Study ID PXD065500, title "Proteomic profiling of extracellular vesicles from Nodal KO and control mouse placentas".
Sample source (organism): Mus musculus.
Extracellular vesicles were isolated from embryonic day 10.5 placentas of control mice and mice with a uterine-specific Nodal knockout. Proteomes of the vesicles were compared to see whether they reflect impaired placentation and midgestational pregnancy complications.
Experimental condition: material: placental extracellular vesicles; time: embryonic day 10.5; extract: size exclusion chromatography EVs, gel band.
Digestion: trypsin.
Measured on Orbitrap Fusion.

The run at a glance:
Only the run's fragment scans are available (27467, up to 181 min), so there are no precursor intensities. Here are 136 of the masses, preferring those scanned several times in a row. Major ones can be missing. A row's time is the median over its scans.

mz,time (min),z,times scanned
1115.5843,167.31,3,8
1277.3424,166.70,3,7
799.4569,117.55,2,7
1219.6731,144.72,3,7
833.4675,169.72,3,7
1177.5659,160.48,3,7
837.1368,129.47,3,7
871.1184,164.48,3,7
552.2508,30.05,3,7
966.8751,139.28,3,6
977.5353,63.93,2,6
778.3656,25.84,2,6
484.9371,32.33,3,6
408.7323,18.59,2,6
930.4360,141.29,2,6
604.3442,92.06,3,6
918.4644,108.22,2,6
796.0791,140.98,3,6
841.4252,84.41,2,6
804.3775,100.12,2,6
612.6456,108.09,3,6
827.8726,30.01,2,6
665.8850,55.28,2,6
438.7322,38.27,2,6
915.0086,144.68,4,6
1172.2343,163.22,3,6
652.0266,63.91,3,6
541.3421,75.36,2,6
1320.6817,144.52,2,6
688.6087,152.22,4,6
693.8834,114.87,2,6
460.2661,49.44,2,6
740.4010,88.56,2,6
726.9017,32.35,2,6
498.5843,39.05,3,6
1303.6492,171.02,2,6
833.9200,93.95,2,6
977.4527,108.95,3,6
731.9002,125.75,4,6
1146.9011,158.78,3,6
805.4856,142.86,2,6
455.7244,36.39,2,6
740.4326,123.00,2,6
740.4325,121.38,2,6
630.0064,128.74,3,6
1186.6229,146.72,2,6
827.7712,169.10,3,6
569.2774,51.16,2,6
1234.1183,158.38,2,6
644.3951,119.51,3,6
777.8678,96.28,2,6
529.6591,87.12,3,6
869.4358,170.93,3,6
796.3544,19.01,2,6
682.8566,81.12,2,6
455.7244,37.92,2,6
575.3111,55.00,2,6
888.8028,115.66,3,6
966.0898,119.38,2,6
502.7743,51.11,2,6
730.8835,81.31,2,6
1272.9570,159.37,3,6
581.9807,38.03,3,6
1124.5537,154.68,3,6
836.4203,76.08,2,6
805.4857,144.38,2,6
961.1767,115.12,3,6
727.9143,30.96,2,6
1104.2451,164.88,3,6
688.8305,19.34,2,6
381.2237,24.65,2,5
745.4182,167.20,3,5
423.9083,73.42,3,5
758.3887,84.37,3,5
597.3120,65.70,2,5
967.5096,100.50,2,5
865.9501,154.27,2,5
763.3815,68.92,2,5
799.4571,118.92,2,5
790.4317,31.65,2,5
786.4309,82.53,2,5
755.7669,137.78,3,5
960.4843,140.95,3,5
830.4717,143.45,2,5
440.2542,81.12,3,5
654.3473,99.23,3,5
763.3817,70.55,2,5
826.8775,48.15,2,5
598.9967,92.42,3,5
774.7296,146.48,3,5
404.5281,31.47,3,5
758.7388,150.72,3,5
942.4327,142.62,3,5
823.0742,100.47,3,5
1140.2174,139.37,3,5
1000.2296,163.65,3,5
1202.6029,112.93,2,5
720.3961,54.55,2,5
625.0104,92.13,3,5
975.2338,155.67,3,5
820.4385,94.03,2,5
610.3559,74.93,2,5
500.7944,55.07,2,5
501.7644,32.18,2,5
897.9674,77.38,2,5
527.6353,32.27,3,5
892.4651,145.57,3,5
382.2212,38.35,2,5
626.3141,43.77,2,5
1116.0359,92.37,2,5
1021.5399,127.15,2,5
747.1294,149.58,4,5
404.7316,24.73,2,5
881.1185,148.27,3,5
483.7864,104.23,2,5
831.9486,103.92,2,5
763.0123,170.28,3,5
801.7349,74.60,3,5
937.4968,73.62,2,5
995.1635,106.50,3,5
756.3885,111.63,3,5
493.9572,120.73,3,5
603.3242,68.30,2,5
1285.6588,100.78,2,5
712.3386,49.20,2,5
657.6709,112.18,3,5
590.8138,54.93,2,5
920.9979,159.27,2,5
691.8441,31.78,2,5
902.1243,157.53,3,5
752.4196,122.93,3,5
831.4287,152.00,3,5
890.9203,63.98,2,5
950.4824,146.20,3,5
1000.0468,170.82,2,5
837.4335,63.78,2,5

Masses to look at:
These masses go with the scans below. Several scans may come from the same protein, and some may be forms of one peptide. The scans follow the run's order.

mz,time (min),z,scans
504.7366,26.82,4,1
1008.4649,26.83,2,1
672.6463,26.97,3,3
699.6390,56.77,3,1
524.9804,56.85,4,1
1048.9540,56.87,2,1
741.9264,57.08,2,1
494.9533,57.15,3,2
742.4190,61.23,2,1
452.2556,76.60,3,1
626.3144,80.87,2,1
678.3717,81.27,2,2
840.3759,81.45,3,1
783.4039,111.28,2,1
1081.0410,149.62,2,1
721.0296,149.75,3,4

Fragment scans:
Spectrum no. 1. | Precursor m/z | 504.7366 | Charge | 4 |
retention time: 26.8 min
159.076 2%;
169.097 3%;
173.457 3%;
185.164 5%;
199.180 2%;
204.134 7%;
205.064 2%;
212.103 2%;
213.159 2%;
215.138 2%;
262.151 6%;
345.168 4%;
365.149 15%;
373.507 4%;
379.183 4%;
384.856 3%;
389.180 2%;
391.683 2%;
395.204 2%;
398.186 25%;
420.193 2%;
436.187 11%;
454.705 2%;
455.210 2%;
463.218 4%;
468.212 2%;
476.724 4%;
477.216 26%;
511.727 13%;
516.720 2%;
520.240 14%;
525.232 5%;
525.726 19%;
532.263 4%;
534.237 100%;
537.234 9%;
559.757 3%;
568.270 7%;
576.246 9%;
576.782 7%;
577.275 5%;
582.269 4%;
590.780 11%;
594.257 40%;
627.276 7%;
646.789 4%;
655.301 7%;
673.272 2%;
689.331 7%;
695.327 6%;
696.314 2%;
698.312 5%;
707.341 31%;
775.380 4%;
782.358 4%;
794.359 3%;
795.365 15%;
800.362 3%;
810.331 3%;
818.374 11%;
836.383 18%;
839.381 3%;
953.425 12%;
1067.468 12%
Peak identities:
159.08 b2
204.13 y2
345.17 y7-18^2+
365.15 y3
391.68 b7^2+
395.20 b4
420.19 b8^2+
436.19 y4
468.21 b9-18^2+
477.22 b9^2+
525.23 b10-18^2+
525.73 b10-17^2+
532.26 b5
534.24 b10^2+
537.23 y5
576.25 y6-18
582.27 b11-17^2+
590.78 b11^2+
594.26 y6
646.79 b12-17^2+
655.30 b12^2+
689.33 y7-18
695.33 b6
707.34 y7
782.36 b7
818.37 y8-18
836.38 y8
839.38 b8
953.43 b9
1067.47 b10
Peptide call: TGVHHYSGNNIELGTAC[+58.0055]GK 0.90
Protein: Large ribosomal subunit protein eL30 (Rpl30, P62889)

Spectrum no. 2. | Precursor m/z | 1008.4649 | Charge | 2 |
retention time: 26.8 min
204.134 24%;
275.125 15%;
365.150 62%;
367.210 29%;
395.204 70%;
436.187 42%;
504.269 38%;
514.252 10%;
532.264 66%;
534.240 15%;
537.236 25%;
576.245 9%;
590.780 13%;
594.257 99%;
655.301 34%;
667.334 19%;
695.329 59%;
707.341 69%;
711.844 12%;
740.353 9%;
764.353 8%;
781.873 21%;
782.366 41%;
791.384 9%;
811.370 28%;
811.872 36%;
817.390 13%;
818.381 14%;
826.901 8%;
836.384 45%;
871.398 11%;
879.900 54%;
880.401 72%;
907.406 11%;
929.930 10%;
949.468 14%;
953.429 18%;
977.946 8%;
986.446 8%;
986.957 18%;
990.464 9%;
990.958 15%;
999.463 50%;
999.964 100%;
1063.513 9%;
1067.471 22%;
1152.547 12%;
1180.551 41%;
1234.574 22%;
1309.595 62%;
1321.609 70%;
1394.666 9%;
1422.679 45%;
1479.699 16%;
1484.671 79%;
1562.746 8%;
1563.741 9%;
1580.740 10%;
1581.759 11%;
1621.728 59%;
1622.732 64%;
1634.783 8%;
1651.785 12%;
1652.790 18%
Same neutral mass as scan 1, in a different charge state and at about the same time. Shared peaks include scan 1's b12^2+, y2, y3, y4, y5, y6, y7 and y8.
Peak identities:
204.13 y2
275.13 internal-HH
365.15 y3
367.21 a4
395.20 b4
436.19 y4
504.27 a5
514.25 b5-18
532.26 b5
534.24 b10^2+
537.24 y5
576.25 y6-18
590.78 b11^2+
594.26 y6
655.30 b12^2+
667.33 a6
695.33 b6
707.34 y7
711.84 b13^2+
740.35 b14^2+
764.35 b7-18
781.87 b15-18^2+
782.37 b7
811.37 y15^2+
811.87 y15^2+ iso1
817.39 b16-18^2+
836.38 y8
879.90 y16^2+
880.40 y16^2+ iso1
949.47 y9
953.43 b9
999.46 prec-18^2+
999.96 prec-17^2+
1063.51 y10
1067.47 b10
1152.55 a11
1180.55 b11
1234.57 y12
1309.60 b12
1321.61 y13
1394.67 a13
1422.68 b13
1479.70 b14
1484.67 y14
1562.75 b15-18
1563.74 b15-18 iso1
1580.74 b15
1581.76 b15 iso1
1621.73 y15
1622.73 y15 iso1
1651.79 b16
1652.79 b16 iso1
Peptide call: TGVHHYSGNNIELGTAC[+58.0055]GK 0.90
Protein: Large ribosomal subunit protein eL30 (Rpl30, P62889)

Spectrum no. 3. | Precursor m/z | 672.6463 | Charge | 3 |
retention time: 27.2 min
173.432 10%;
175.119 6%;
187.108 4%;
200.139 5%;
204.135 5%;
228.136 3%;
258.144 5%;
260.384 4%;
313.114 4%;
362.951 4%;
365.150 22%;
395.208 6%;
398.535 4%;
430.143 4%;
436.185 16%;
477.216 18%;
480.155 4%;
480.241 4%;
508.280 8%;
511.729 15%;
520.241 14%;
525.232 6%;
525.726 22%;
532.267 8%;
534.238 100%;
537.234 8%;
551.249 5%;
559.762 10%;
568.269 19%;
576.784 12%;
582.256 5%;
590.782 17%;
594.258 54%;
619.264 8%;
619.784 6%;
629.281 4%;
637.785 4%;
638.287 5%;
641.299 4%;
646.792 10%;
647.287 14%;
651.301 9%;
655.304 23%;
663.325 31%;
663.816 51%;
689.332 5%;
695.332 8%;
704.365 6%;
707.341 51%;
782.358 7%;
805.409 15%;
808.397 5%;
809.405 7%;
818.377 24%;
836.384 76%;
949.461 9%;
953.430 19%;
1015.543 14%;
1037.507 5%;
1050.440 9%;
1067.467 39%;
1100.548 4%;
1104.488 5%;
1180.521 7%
Same neutral mass as scan 1, at another charge and at about the same time. The peaks in common include that scan's b12^2+, y2, y3, y4, y5, y6, y7 and y8.
Peak identities:
187.11 y2-17
200.14 internal-NI-28
204.14 y2
228.14 internal-NI
258.14 b3
365.15 y3
395.21 b4
436.19 y4
477.22 b9^2+
525.23 b10-18^2+
525.73 b10-17^2+
532.27 b5
534.24 b10^2+
537.23 y5
582.26 b11-17^2+
590.78 b11^2+
594.26 y6
646.79 b12-17^2+
647.29 b12-17^2+ iso1
655.30 b12^2+
689.33 y7-18
695.33 b6
707.34 y7
782.36 b7
818.38 y8-18
836.38 y8
949.46 y9
953.43 b9
1050.44 b10-17
1067.47 b10
Peptide call: TGVHHYSGNNIELGTAC[+58.0055]GK 0.90
Protein: Large ribosomal subunit protein eL30 (Rpl30, P62889)

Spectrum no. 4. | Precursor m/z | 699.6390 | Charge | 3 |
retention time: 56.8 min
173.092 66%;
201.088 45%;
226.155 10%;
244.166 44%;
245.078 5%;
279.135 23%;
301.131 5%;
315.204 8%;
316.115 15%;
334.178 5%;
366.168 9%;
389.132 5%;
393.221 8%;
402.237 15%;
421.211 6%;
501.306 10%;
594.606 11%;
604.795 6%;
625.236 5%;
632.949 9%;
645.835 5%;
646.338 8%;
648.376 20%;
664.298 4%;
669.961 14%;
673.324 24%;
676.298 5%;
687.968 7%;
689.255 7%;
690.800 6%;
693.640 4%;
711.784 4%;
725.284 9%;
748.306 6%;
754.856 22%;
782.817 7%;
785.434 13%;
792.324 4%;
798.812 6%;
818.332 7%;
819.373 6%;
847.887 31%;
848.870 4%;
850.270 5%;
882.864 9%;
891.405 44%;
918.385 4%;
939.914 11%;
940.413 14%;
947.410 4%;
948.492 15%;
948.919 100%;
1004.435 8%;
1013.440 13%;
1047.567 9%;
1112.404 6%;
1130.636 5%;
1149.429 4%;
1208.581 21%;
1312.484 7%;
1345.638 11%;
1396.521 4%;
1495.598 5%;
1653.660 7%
Peak identities:
173.09 a2
201.09 b2
226.16 y2-18
244.17 y2
245.08 internal-ED
301.13 internal-YH
315.20 y3
316.12 b3
334.18 internal-FVS
389.13 internal-EDSG
393.22 y7^2+
402.24 y4
501.31 y5
594.61 y15^3+
604.80 y10^2+
632.95 y16^3+
648.38 y6
673.32 y11^2+
693.64 prec-18^3+
754.86 y12^2+
785.43 y7
798.81 b13^2+
819.37 y13^2+
847.89 y14^2+
891.41 y15^2+
939.91 y16-18^2+
940.41 y16-17^2+
948.49 y8
948.92 y16^2+
1004.44 y17-18^2+
1013.44 y17^2+
1047.57 y9
1149.43 b10
1208.58 y10
1312.48 b11
1345.64 y11
Peptide call: AEDSGEYHC[+58.0055]VYHFVSAPK 0.90
Protein: Neuroplastin (Nptn, P97300)

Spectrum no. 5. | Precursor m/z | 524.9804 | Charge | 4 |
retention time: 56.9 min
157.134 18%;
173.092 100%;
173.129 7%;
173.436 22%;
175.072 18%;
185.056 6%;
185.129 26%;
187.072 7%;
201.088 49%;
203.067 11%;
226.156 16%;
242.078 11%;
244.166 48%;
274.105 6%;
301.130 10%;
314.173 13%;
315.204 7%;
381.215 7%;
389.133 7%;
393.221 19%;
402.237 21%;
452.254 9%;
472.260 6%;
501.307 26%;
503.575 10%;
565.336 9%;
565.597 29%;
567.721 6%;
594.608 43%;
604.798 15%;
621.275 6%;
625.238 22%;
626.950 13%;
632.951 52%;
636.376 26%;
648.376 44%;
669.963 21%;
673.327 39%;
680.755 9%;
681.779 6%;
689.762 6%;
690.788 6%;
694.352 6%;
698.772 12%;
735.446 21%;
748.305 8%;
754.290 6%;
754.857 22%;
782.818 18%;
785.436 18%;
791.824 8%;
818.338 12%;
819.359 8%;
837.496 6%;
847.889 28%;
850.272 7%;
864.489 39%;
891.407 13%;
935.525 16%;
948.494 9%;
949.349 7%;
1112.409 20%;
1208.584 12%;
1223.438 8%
Same neutral mass as scan 4, at another charge and at about the same time. The peaks in common include scan 4's y10, y10^2+, y11^2+, y12^2+, y14^2+, y15^2+, y15^3+ and y16^3+.
Peak identities:
173.09 a2
175.07 internal-DS-28
185.06 internal-DS-18
187.07 internal-GE
201.09 b2
203.07 internal-DS
226.16 y2-18
244.17 y2
274.11 internal-SGE
301.13 internal-YH
315.20 y3
389.13 internal-EDSG
393.22 y7^2+
402.24 y4
501.31 y5
503.58 y12^3+
565.60 y14^3+
594.61 y15^3+
604.80 y10^2+
632.95 y16^3+
648.38 y6
673.33 y11^2+
754.86 y12^2+
785.44 y7
847.89 y14^2+
891.41 y15^2+
948.49 y8
1208.58 y10
Peptide call: AEDSGEYHC[+58.0055]VYHFVSAPK 0.90
Protein: Neuroplastin (Nptn, P97300)
Probably mixed in: LAEVALAYAK, charge 2, m/z 524.81; its peaks: b2 185.13, b3 314.17, y3 381.22, y4 452.25, y5 565.34, y6 636.38, y7 735.45, y8 864.49, y9 935.53

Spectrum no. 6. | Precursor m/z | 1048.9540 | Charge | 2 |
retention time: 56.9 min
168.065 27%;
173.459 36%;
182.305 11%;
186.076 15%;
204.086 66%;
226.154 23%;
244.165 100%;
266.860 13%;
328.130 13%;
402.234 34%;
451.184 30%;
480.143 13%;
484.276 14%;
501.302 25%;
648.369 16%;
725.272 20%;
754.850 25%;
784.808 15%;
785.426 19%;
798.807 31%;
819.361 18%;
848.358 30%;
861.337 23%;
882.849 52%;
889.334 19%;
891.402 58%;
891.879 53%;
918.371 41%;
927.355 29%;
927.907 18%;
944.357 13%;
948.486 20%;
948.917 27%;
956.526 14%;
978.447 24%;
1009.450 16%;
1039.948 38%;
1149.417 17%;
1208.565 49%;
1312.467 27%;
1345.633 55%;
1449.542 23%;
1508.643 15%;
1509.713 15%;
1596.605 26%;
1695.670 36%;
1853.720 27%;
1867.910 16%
The same neutral mass as scan 5, in a different charge state and at about the same time. Recurring here: that scan's y4, y5, y6, y7, y8, y10, y12^2+ and y15^2+.
Peak identities:
226.15 y2-18
244.17 y2
402.23 y4
484.28 y5-17
501.30 y5
648.37 y6
725.27 b12^2+
754.85 y12^2+
785.43 y7
798.81 b13^2+
819.36 y13^2+
848.36 b14^2+
861.34 a8
882.85 b15-18^2+
889.33 b8
891.40 y15^2+
918.37 b16-18^2+
927.36 b16^2+
948.49 y8
948.92 y16^2+
1039.95 prec-18^2+
1149.42 b10
1208.57 y10
1312.47 b11
1345.63 y11
1449.54 b12
1596.61 b13
1695.67 b14
1853.72 b16
Peptide call: AEDSGEYHC[+58.0055]VYHFVSAPK 0.90
Protein: Neuroplastin (Nptn, P97300)

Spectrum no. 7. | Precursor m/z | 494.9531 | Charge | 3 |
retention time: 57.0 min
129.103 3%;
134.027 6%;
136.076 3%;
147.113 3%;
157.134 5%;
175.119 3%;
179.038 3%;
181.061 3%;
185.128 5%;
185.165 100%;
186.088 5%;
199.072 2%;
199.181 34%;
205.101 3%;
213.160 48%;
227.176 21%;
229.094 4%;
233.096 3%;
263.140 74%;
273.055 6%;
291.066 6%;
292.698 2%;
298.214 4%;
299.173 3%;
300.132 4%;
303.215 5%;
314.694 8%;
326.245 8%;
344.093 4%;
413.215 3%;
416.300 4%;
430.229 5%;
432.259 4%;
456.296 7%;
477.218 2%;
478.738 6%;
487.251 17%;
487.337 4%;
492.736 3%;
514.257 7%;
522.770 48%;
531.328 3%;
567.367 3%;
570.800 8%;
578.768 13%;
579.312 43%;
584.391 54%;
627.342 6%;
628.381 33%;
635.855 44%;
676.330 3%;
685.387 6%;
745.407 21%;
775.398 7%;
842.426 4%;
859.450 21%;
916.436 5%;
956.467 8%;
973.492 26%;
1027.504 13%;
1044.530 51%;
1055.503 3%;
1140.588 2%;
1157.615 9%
Peak identities:
129.10 y1-18
147.11 y1
157.13 internal-LA-28
185.13 internal-LA
185.17 a2
186.09 internal-AN
199.18 internal-IL-28
213.16 b2
227.18 internal-IL
229.09 internal-NN
292.70 y5^2+
298.21 internal-ILA
299.17 internal-LAN
300.13 internal-ANN
303.22 y2
326.25 b3
413.22 internal-LANN
416.30 y3
430.23 y7^2+
478.74 y8-17^2+
487.25 y8^2+
487.34 y4
514.26 y9-17^2+
522.77 y9^2+
567.37 y5-17
570.80 y10-17^2+
579.31 y10^2+
584.39 y5
627.34 y11-17^2+
635.86 y11^2+
685.39 y12^2+
745.41 y6
842.43 y7-17
859.45 y7
956.47 y8-17
973.49 y8
1027.50 y9-17
1044.53 y9
1140.59 y10-17
1157.62 y10
Peptide call: LVILANNC[+58.0055]PALRK 0.90
Protein: Large ribosomal subunit protein eL30 (Rpl30, P62889)

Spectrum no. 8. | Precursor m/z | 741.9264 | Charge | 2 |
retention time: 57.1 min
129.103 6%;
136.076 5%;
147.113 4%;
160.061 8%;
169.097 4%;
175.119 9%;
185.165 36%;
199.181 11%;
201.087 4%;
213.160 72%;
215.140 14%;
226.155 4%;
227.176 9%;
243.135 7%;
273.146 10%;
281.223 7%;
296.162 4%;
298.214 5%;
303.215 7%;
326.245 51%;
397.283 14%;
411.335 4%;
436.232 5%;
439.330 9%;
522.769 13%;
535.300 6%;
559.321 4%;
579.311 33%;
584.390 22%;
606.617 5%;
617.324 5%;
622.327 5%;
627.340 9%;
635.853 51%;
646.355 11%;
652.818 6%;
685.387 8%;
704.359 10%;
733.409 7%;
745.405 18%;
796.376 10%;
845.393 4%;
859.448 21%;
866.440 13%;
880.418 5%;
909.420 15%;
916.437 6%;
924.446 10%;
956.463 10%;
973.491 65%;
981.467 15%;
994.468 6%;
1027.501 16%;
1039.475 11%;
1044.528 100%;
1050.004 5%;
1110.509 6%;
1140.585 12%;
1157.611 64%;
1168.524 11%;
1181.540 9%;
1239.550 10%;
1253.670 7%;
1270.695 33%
The same neutral mass as scan 7, in a different charge state and at about the same time. Recurring here: scan 7's y7, y8, y9, y9^2+, y10, y10^2+, y11^2+ and y12^2+.
Peak identities:
129.10 y1-18
147.11 y1
169.10 internal-PA
185.17 a2
199.18 internal-IL-28
213.16 b2
227.18 internal-IL
298.21 internal-ILA
303.22 y2
326.25 b3
397.28 internal-VILA
411.34 a4
439.33 b4
522.77 y9^2+
579.31 y10^2+
584.39 y5
627.34 y11-17^2+
635.85 y11^2+
685.39 y12^2+
733.41 prec-17^2+
745.41 y6
859.45 y7
956.46 y8-17
973.49 y8
1027.50 y9-17
1044.53 y9
1140.59 y10-17
1157.61 y10
1253.67 y11-17
1270.70 y11
Peptide call: LVILANNC[+58.0055]PALRK 0.90
Protein: Large ribosomal subunit protein eL30 (Rpl30, P62889)

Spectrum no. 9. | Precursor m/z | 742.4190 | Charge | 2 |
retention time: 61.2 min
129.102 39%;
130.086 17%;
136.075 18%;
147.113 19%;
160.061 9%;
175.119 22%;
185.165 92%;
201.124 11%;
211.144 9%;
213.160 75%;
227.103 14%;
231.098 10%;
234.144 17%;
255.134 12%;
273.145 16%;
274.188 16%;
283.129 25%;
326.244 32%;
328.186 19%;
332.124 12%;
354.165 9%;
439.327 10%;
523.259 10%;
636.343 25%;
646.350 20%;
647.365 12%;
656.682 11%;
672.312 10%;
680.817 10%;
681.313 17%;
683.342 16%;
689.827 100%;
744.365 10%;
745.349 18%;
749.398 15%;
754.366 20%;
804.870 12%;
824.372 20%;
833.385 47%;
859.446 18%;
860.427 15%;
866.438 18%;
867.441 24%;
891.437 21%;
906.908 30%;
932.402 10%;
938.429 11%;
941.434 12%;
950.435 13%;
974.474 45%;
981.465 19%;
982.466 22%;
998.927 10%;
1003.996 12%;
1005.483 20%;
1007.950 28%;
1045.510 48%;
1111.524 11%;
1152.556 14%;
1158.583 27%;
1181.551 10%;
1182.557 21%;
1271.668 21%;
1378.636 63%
Against scan 8, this peptide measures about 0.99 Da heavier. Shared peaks include that scan's b2, b3, b4, y1 and y7. Moved by the same mass, divided by the ion's charge: scan 8's y8 to 974.47, y9 to 1045.51, y9^2+ to 523.26, y11 to 1271.67, y11^2+ to 636.34.
Peak identities:
129.10 y1-18
130.09 y1-17
147.11 y1
185.17 a2
213.16 b2
326.24 b3
439.33 b4
523.26 y9^2+
636.34 y11^2+
859.45 y7
974.47 y8
1045.51 y9
1271.67 y11
Peptide call: LVILAN[+0.9840]NC[+58.0055]PALRK 0.60; or LVILANN[+0.9840]C[+58.0055]PALRK 0.25; or something else 0.15
Protein: Large ribosomal subunit protein eL30 (Rpl30, P62889)

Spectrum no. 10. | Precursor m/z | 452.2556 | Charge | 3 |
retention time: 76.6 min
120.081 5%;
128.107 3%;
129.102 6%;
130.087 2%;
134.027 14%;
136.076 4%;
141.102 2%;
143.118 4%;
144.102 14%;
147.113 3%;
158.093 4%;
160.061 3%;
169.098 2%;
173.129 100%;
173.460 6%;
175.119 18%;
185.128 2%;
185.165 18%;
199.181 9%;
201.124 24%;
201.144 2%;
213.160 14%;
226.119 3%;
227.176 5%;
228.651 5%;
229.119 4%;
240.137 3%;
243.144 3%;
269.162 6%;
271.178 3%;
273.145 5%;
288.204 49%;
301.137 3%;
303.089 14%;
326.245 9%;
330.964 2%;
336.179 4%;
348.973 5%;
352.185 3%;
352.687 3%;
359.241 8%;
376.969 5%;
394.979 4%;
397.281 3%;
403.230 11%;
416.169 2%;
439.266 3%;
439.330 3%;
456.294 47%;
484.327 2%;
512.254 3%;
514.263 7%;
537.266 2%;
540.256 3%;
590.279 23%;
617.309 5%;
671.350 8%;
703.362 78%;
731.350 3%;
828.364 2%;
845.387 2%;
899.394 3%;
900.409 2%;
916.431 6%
Relative to scan 7, the neutral mass is about 128.09 Da lighter. Shared peaks include that scan's b2 and b3. Moved by the same mass, divided by the ion's charge: scan 7's y2 to 175.12 (y1 here), y3 to 288.20 (y2 here), y4 to 359.24 (y3 here), y5 to 456.29 (y4 here), y5^2+ to 228.65 (y4^2+ here).
Peak identities:
158.09 y1-17
175.12 y1
185.17 a2
213.16 b2
228.65 y4^2+
271.18 y2-17
288.20 y2
326.25 b3
359.24 y3
397.28 internal-VILA
439.27 y4-17
439.33 b4
456.29 y4
617.31 y5
731.35 y6
828.36 y7-17
845.39 y7
916.43 y8
Peptide call: LVILANNC[+58.0055]PALR 0.90
Protein: Large ribosomal subunit protein eL30 (Rpl30, P62889)

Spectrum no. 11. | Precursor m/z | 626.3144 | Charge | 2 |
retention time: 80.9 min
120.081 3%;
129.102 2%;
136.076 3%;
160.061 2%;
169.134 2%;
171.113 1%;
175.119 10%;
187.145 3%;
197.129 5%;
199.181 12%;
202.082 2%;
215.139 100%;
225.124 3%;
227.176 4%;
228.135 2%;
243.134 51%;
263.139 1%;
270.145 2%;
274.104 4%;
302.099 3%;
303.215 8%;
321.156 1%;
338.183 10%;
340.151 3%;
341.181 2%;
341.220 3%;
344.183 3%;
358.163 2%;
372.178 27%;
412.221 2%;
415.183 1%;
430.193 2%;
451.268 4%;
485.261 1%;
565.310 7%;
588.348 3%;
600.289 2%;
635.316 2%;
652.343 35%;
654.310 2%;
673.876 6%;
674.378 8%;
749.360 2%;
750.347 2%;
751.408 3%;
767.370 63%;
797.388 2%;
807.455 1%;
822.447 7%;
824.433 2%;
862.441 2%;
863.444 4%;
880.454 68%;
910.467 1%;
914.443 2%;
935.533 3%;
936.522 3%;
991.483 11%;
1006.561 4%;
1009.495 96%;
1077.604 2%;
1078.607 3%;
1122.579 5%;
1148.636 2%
Peak identities:
120.08 imm. F
136.08 imm. Y
175.12 y1
321.16 y2-17
338.18 y2
485.26 y3
749.36 b6-18
750.35 b6-17
767.37 b6
914.44 b7
Peptide call: KSREEHFYR 0.80; or EKNLDDKAYR 0.10
Protein: Sterile alpha motif domain-containing protein 9-like (Samd9l, Q69Z37), if the peptide is right

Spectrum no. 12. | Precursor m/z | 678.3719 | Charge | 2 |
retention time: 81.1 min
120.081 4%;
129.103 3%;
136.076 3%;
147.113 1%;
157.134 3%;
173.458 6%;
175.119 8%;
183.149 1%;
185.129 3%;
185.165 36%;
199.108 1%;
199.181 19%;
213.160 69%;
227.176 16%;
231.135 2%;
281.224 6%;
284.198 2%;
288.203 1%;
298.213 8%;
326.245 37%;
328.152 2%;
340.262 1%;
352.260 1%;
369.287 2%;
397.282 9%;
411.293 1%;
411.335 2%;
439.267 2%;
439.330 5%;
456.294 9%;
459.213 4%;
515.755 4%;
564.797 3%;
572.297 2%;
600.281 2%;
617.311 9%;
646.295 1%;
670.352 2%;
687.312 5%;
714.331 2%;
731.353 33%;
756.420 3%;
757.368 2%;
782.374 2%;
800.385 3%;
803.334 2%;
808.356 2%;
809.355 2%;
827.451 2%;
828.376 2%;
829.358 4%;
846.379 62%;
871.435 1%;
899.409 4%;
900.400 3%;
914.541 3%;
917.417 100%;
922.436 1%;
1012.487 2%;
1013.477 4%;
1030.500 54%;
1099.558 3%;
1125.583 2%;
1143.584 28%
Against scan 10, this peptide measures about 0.98 Da heavier. Shared peaks include scan 10's b2, b3, b4, y1, y2, y4, y5 and y6. Moved by the same mass: that scan's y7 to 846.38, y8 to 917.42.
Peak identities:
157.13 internal-LA-28
175.12 y1
185.13 internal-LA
185.17 a2
199.18 internal-IL-28
213.16 b2
227.18 internal-IL
288.20 y2
298.21 internal-ILA
326.25 b3
397.28 internal-VILA
411.34 a4
439.27 y4-17
439.33 b4
456.29 y4
459.21 y8^2+
515.76 y9^2+
572.30 y10^2+
600.28 y5-17
617.31 y5
714.33 y6-17
731.35 y6
829.36 y7-17
846.38 y7
917.42 y8
1013.48 y9-17
1030.50 y9
1143.58 y10
Peptide call: LVILAN[+0.9840]NC[+58.0055]PALR 0.90
Protein: Large ribosomal subunit protein eL30 (Rpl30, P62889)

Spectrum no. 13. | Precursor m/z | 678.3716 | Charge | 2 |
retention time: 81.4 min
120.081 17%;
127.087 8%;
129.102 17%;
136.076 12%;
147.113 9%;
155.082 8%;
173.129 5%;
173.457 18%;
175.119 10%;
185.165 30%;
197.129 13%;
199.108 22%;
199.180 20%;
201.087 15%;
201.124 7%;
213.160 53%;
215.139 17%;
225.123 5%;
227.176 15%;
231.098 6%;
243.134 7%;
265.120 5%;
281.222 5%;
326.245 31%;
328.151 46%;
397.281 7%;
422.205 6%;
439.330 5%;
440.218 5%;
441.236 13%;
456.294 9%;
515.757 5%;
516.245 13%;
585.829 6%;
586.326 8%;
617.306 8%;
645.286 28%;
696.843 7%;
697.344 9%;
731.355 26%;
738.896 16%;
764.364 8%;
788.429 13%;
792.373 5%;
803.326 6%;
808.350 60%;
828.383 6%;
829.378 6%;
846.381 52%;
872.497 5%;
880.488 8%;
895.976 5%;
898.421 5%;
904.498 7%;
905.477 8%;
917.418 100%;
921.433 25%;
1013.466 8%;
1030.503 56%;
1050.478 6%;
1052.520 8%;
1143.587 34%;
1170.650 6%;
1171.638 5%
Same precursor as scan 12 and at about the same time. Shared peaks include scan 12's y4, y5, y6, y7, y8, y9, y9^2+ and y10.
Peak identities:
175.12 y1
185.17 a2
199.18 internal-IL-28
213.16 b2
227.18 internal-IL
326.25 b3
397.28 internal-VILA
439.33 b4
456.29 y4
515.76 y9^2+
617.31 y5
731.36 y6
846.38 y7
917.42 y8
1030.50 y9
1143.59 y10
Peptide call: LVILAN[+0.9840]NC[+58.0055]PALR 0.85; or something else 0.15
Protein: Large ribosomal subunit protein eL30 (Rpl30, P62889)

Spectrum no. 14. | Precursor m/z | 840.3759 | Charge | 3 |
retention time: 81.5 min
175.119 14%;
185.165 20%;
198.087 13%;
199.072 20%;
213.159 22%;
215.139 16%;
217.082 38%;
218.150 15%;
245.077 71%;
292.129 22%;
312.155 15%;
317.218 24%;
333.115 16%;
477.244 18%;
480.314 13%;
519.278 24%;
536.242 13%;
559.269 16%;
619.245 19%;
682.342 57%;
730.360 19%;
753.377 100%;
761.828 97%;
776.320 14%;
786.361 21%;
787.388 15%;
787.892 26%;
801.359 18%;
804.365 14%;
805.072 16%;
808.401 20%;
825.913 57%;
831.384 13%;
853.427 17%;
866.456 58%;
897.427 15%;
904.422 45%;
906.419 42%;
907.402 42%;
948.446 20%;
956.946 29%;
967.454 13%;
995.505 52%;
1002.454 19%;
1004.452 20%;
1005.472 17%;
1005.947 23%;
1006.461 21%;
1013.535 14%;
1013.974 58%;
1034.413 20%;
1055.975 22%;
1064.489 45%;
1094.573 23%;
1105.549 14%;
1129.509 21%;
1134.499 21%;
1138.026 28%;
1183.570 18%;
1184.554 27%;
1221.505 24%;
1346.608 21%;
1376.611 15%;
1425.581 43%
Peak identities:
217.08 a2
218.15 y2
245.08 b2
317.22 y3
519.28 y5
682.34 y6
753.38 y7
825.91 y15^2+
866.46 y8
906.42 y16^2+
956.95 y17^2+
995.51 y9
1013.97 y18^2+
1055.98 y19-17^2+
1064.49 y19^2+
1094.57 y10
1129.51 y20-17^2+
1138.03 y20^2+
Peptide call: DEFTNTC[+58.0055]PSDKEVEIAYSDVAK 0.90
Protein: Chloride intracellular channel protein 4 (Clic4, Q9QYB1)

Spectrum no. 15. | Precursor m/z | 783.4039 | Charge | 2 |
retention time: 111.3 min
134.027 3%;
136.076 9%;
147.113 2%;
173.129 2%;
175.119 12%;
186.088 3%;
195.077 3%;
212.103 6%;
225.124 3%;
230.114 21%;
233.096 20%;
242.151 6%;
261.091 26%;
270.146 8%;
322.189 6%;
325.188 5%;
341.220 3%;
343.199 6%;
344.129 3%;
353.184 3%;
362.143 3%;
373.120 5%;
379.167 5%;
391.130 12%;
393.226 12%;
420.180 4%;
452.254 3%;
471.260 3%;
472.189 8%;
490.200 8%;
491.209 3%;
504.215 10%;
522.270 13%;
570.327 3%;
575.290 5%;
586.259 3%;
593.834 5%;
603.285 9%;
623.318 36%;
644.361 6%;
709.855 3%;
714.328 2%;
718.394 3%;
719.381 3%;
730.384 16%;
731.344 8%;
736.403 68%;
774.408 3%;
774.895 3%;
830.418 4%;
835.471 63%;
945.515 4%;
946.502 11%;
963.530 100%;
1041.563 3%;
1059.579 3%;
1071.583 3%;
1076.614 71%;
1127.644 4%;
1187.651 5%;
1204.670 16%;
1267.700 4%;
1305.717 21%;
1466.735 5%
Peak identities:
175.12 y1
212.10 internal-TQ-18
230.11 internal-TQ
233.10 a2
242.15 internal-QL
261.09 b2
322.19 y2
325.19 internal-TQL-18
341.22 internal-LQV
343.20 internal-TQL
344.13 b3-18
362.14 b3
373.12 internal-C[+58.0055]TQ-18
391.13 internal-C[+58.0055]TQ
393.23 y3
471.26 internal-TQLQ
472.19 b4-18
490.20 b4
491.21 b4 iso1
504.22 internal-C[+58.0055]TQL
522.27 y4
575.29 a5
586.26 b5-17
593.83 y10-18^2+
603.29 b5
623.32 y5
644.36 y11-18^2+
718.39 y6-18
719.38 y6-17
731.34 b6
736.40 y6
774.41 prec-18^2+
774.90 prec-17^2+
830.42 b7
835.47 y7
945.52 y8-18
946.50 y8-17
963.53 y8
1059.58 y9-17
1076.61 y9
1187.65 y10-17
1204.67 y10
1305.72 y11
1466.74 y12
Peptide call: VC[+58.0055]TQLQVLTEAFR 0.90
Protein: Peflin (Pef1, Q8BFY6)

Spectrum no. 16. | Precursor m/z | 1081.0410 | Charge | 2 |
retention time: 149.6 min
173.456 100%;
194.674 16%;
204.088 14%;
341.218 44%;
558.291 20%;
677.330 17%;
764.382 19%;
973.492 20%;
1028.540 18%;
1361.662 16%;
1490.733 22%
Peak identities:
341.22 y3
558.29 b5
1361.66 y11
1490.73 y12
Peptide call: TDVNKIEEFLEEVLC[+58.0055]PPK 0.60; or something else 0.40
Protein: Chloride intracellular channel protein 4 (Clic4, Q9QYB1), if the peptide is right

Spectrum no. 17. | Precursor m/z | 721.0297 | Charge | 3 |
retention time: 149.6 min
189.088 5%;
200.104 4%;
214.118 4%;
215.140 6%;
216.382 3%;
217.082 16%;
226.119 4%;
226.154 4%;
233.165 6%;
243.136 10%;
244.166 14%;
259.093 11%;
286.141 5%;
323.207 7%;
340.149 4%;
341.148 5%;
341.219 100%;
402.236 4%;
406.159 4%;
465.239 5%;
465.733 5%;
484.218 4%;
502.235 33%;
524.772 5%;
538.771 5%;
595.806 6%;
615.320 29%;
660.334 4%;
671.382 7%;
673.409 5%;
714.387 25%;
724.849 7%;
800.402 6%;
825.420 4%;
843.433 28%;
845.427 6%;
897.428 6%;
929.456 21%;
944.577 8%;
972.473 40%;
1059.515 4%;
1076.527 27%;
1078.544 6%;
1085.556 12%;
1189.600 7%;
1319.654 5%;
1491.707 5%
Peak identities:
189.09 a2
214.12 internal-VN
215.14 internal-IE-28
217.08 b2
226.15 y2-18
243.14 internal-IE
244.17 y2
259.09 internal-EE
323.21 y3-18
341.22 y3
406.16 internal-EEF
465.24 b8^2+
465.73 b8^2+ iso1
484.22 y4-18
502.24 y4
538.77 b9^2+
615.32 y5
671.38 b6
714.39 y6
825.42 y7-18
843.43 y7
929.46 b8
972.47 y8
1059.52 b9-17
1076.53 b9
1085.56 y9
1189.60 b10
Peptide call: TDVNKIEEFLEEVLC[+58.0055]PPK 0.90
Protein: Chloride intracellular channel protein 4 (Clic4, Q9QYB1)

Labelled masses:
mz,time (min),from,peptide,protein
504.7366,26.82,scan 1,TGVHHYSGNNIELGTAC[+58.0055]GK,Rpl30
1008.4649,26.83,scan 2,TGVHHYSGNNIELGTAC[+58.0055]GK,Rpl30
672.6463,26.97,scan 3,TGVHHYSGNNIELGTAC[+58.0055]GK,Rpl30
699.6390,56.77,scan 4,AEDSGEYHC[+58.0055]VYHFVSAPK,Nptn
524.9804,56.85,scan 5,AEDSGEYHC[+58.0055]VYHFVSAPK,Nptn
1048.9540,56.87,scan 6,AEDSGEYHC[+58.0055]VYHFVSAPK,Nptn
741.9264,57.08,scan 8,LVILANNC[+58.0055]PALRK,Rpl30
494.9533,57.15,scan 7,LVILANNC[+58.0055]PALRK,Rpl30
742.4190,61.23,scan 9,LVILAN[+0.9840]NC[+58.0055]PALRK (site uncertain),Rpl30
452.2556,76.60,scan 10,LVILANNC[+58.0055]PALR,Rpl30
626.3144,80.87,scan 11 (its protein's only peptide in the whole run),KSREEHFYR (uncertain),"Samd9l, if the peptide is right (rests on one peptide)"
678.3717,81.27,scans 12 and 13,LVILAN[+0.9840]NC[+58.0055]PALR,Rpl30
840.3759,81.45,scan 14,DEFTNTC[+58.0055]PSDKEVEIAYSDVAK,Clic4
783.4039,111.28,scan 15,VC[+58.0055]TQLQVLTEAFR,Pef1
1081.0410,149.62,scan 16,TDVNKIEEFLEEVLC[+58.0055]PPK (uncertain),"Clic4, if the peptide is right"
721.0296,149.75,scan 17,TDVNKIEEFLEEVLC[+58.0055]PPK,Clic4

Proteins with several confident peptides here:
- Scans 1, 2, 3, 7, 8, 9, 10, 12 and 13: 3 peptides of Large ribosomal subunit protein eL30 (Rpl30, P62889). These scans cover residues 45-57 and 69-87 of its 115 residues.
- Scans 14 and 17: 2 peptides of Chloride intracellular channel protein 4 (Clic4, Q9QYB1). These scans cover residues 86-103 and 228-249 of its 253 residues. Scan 16 may belong here too.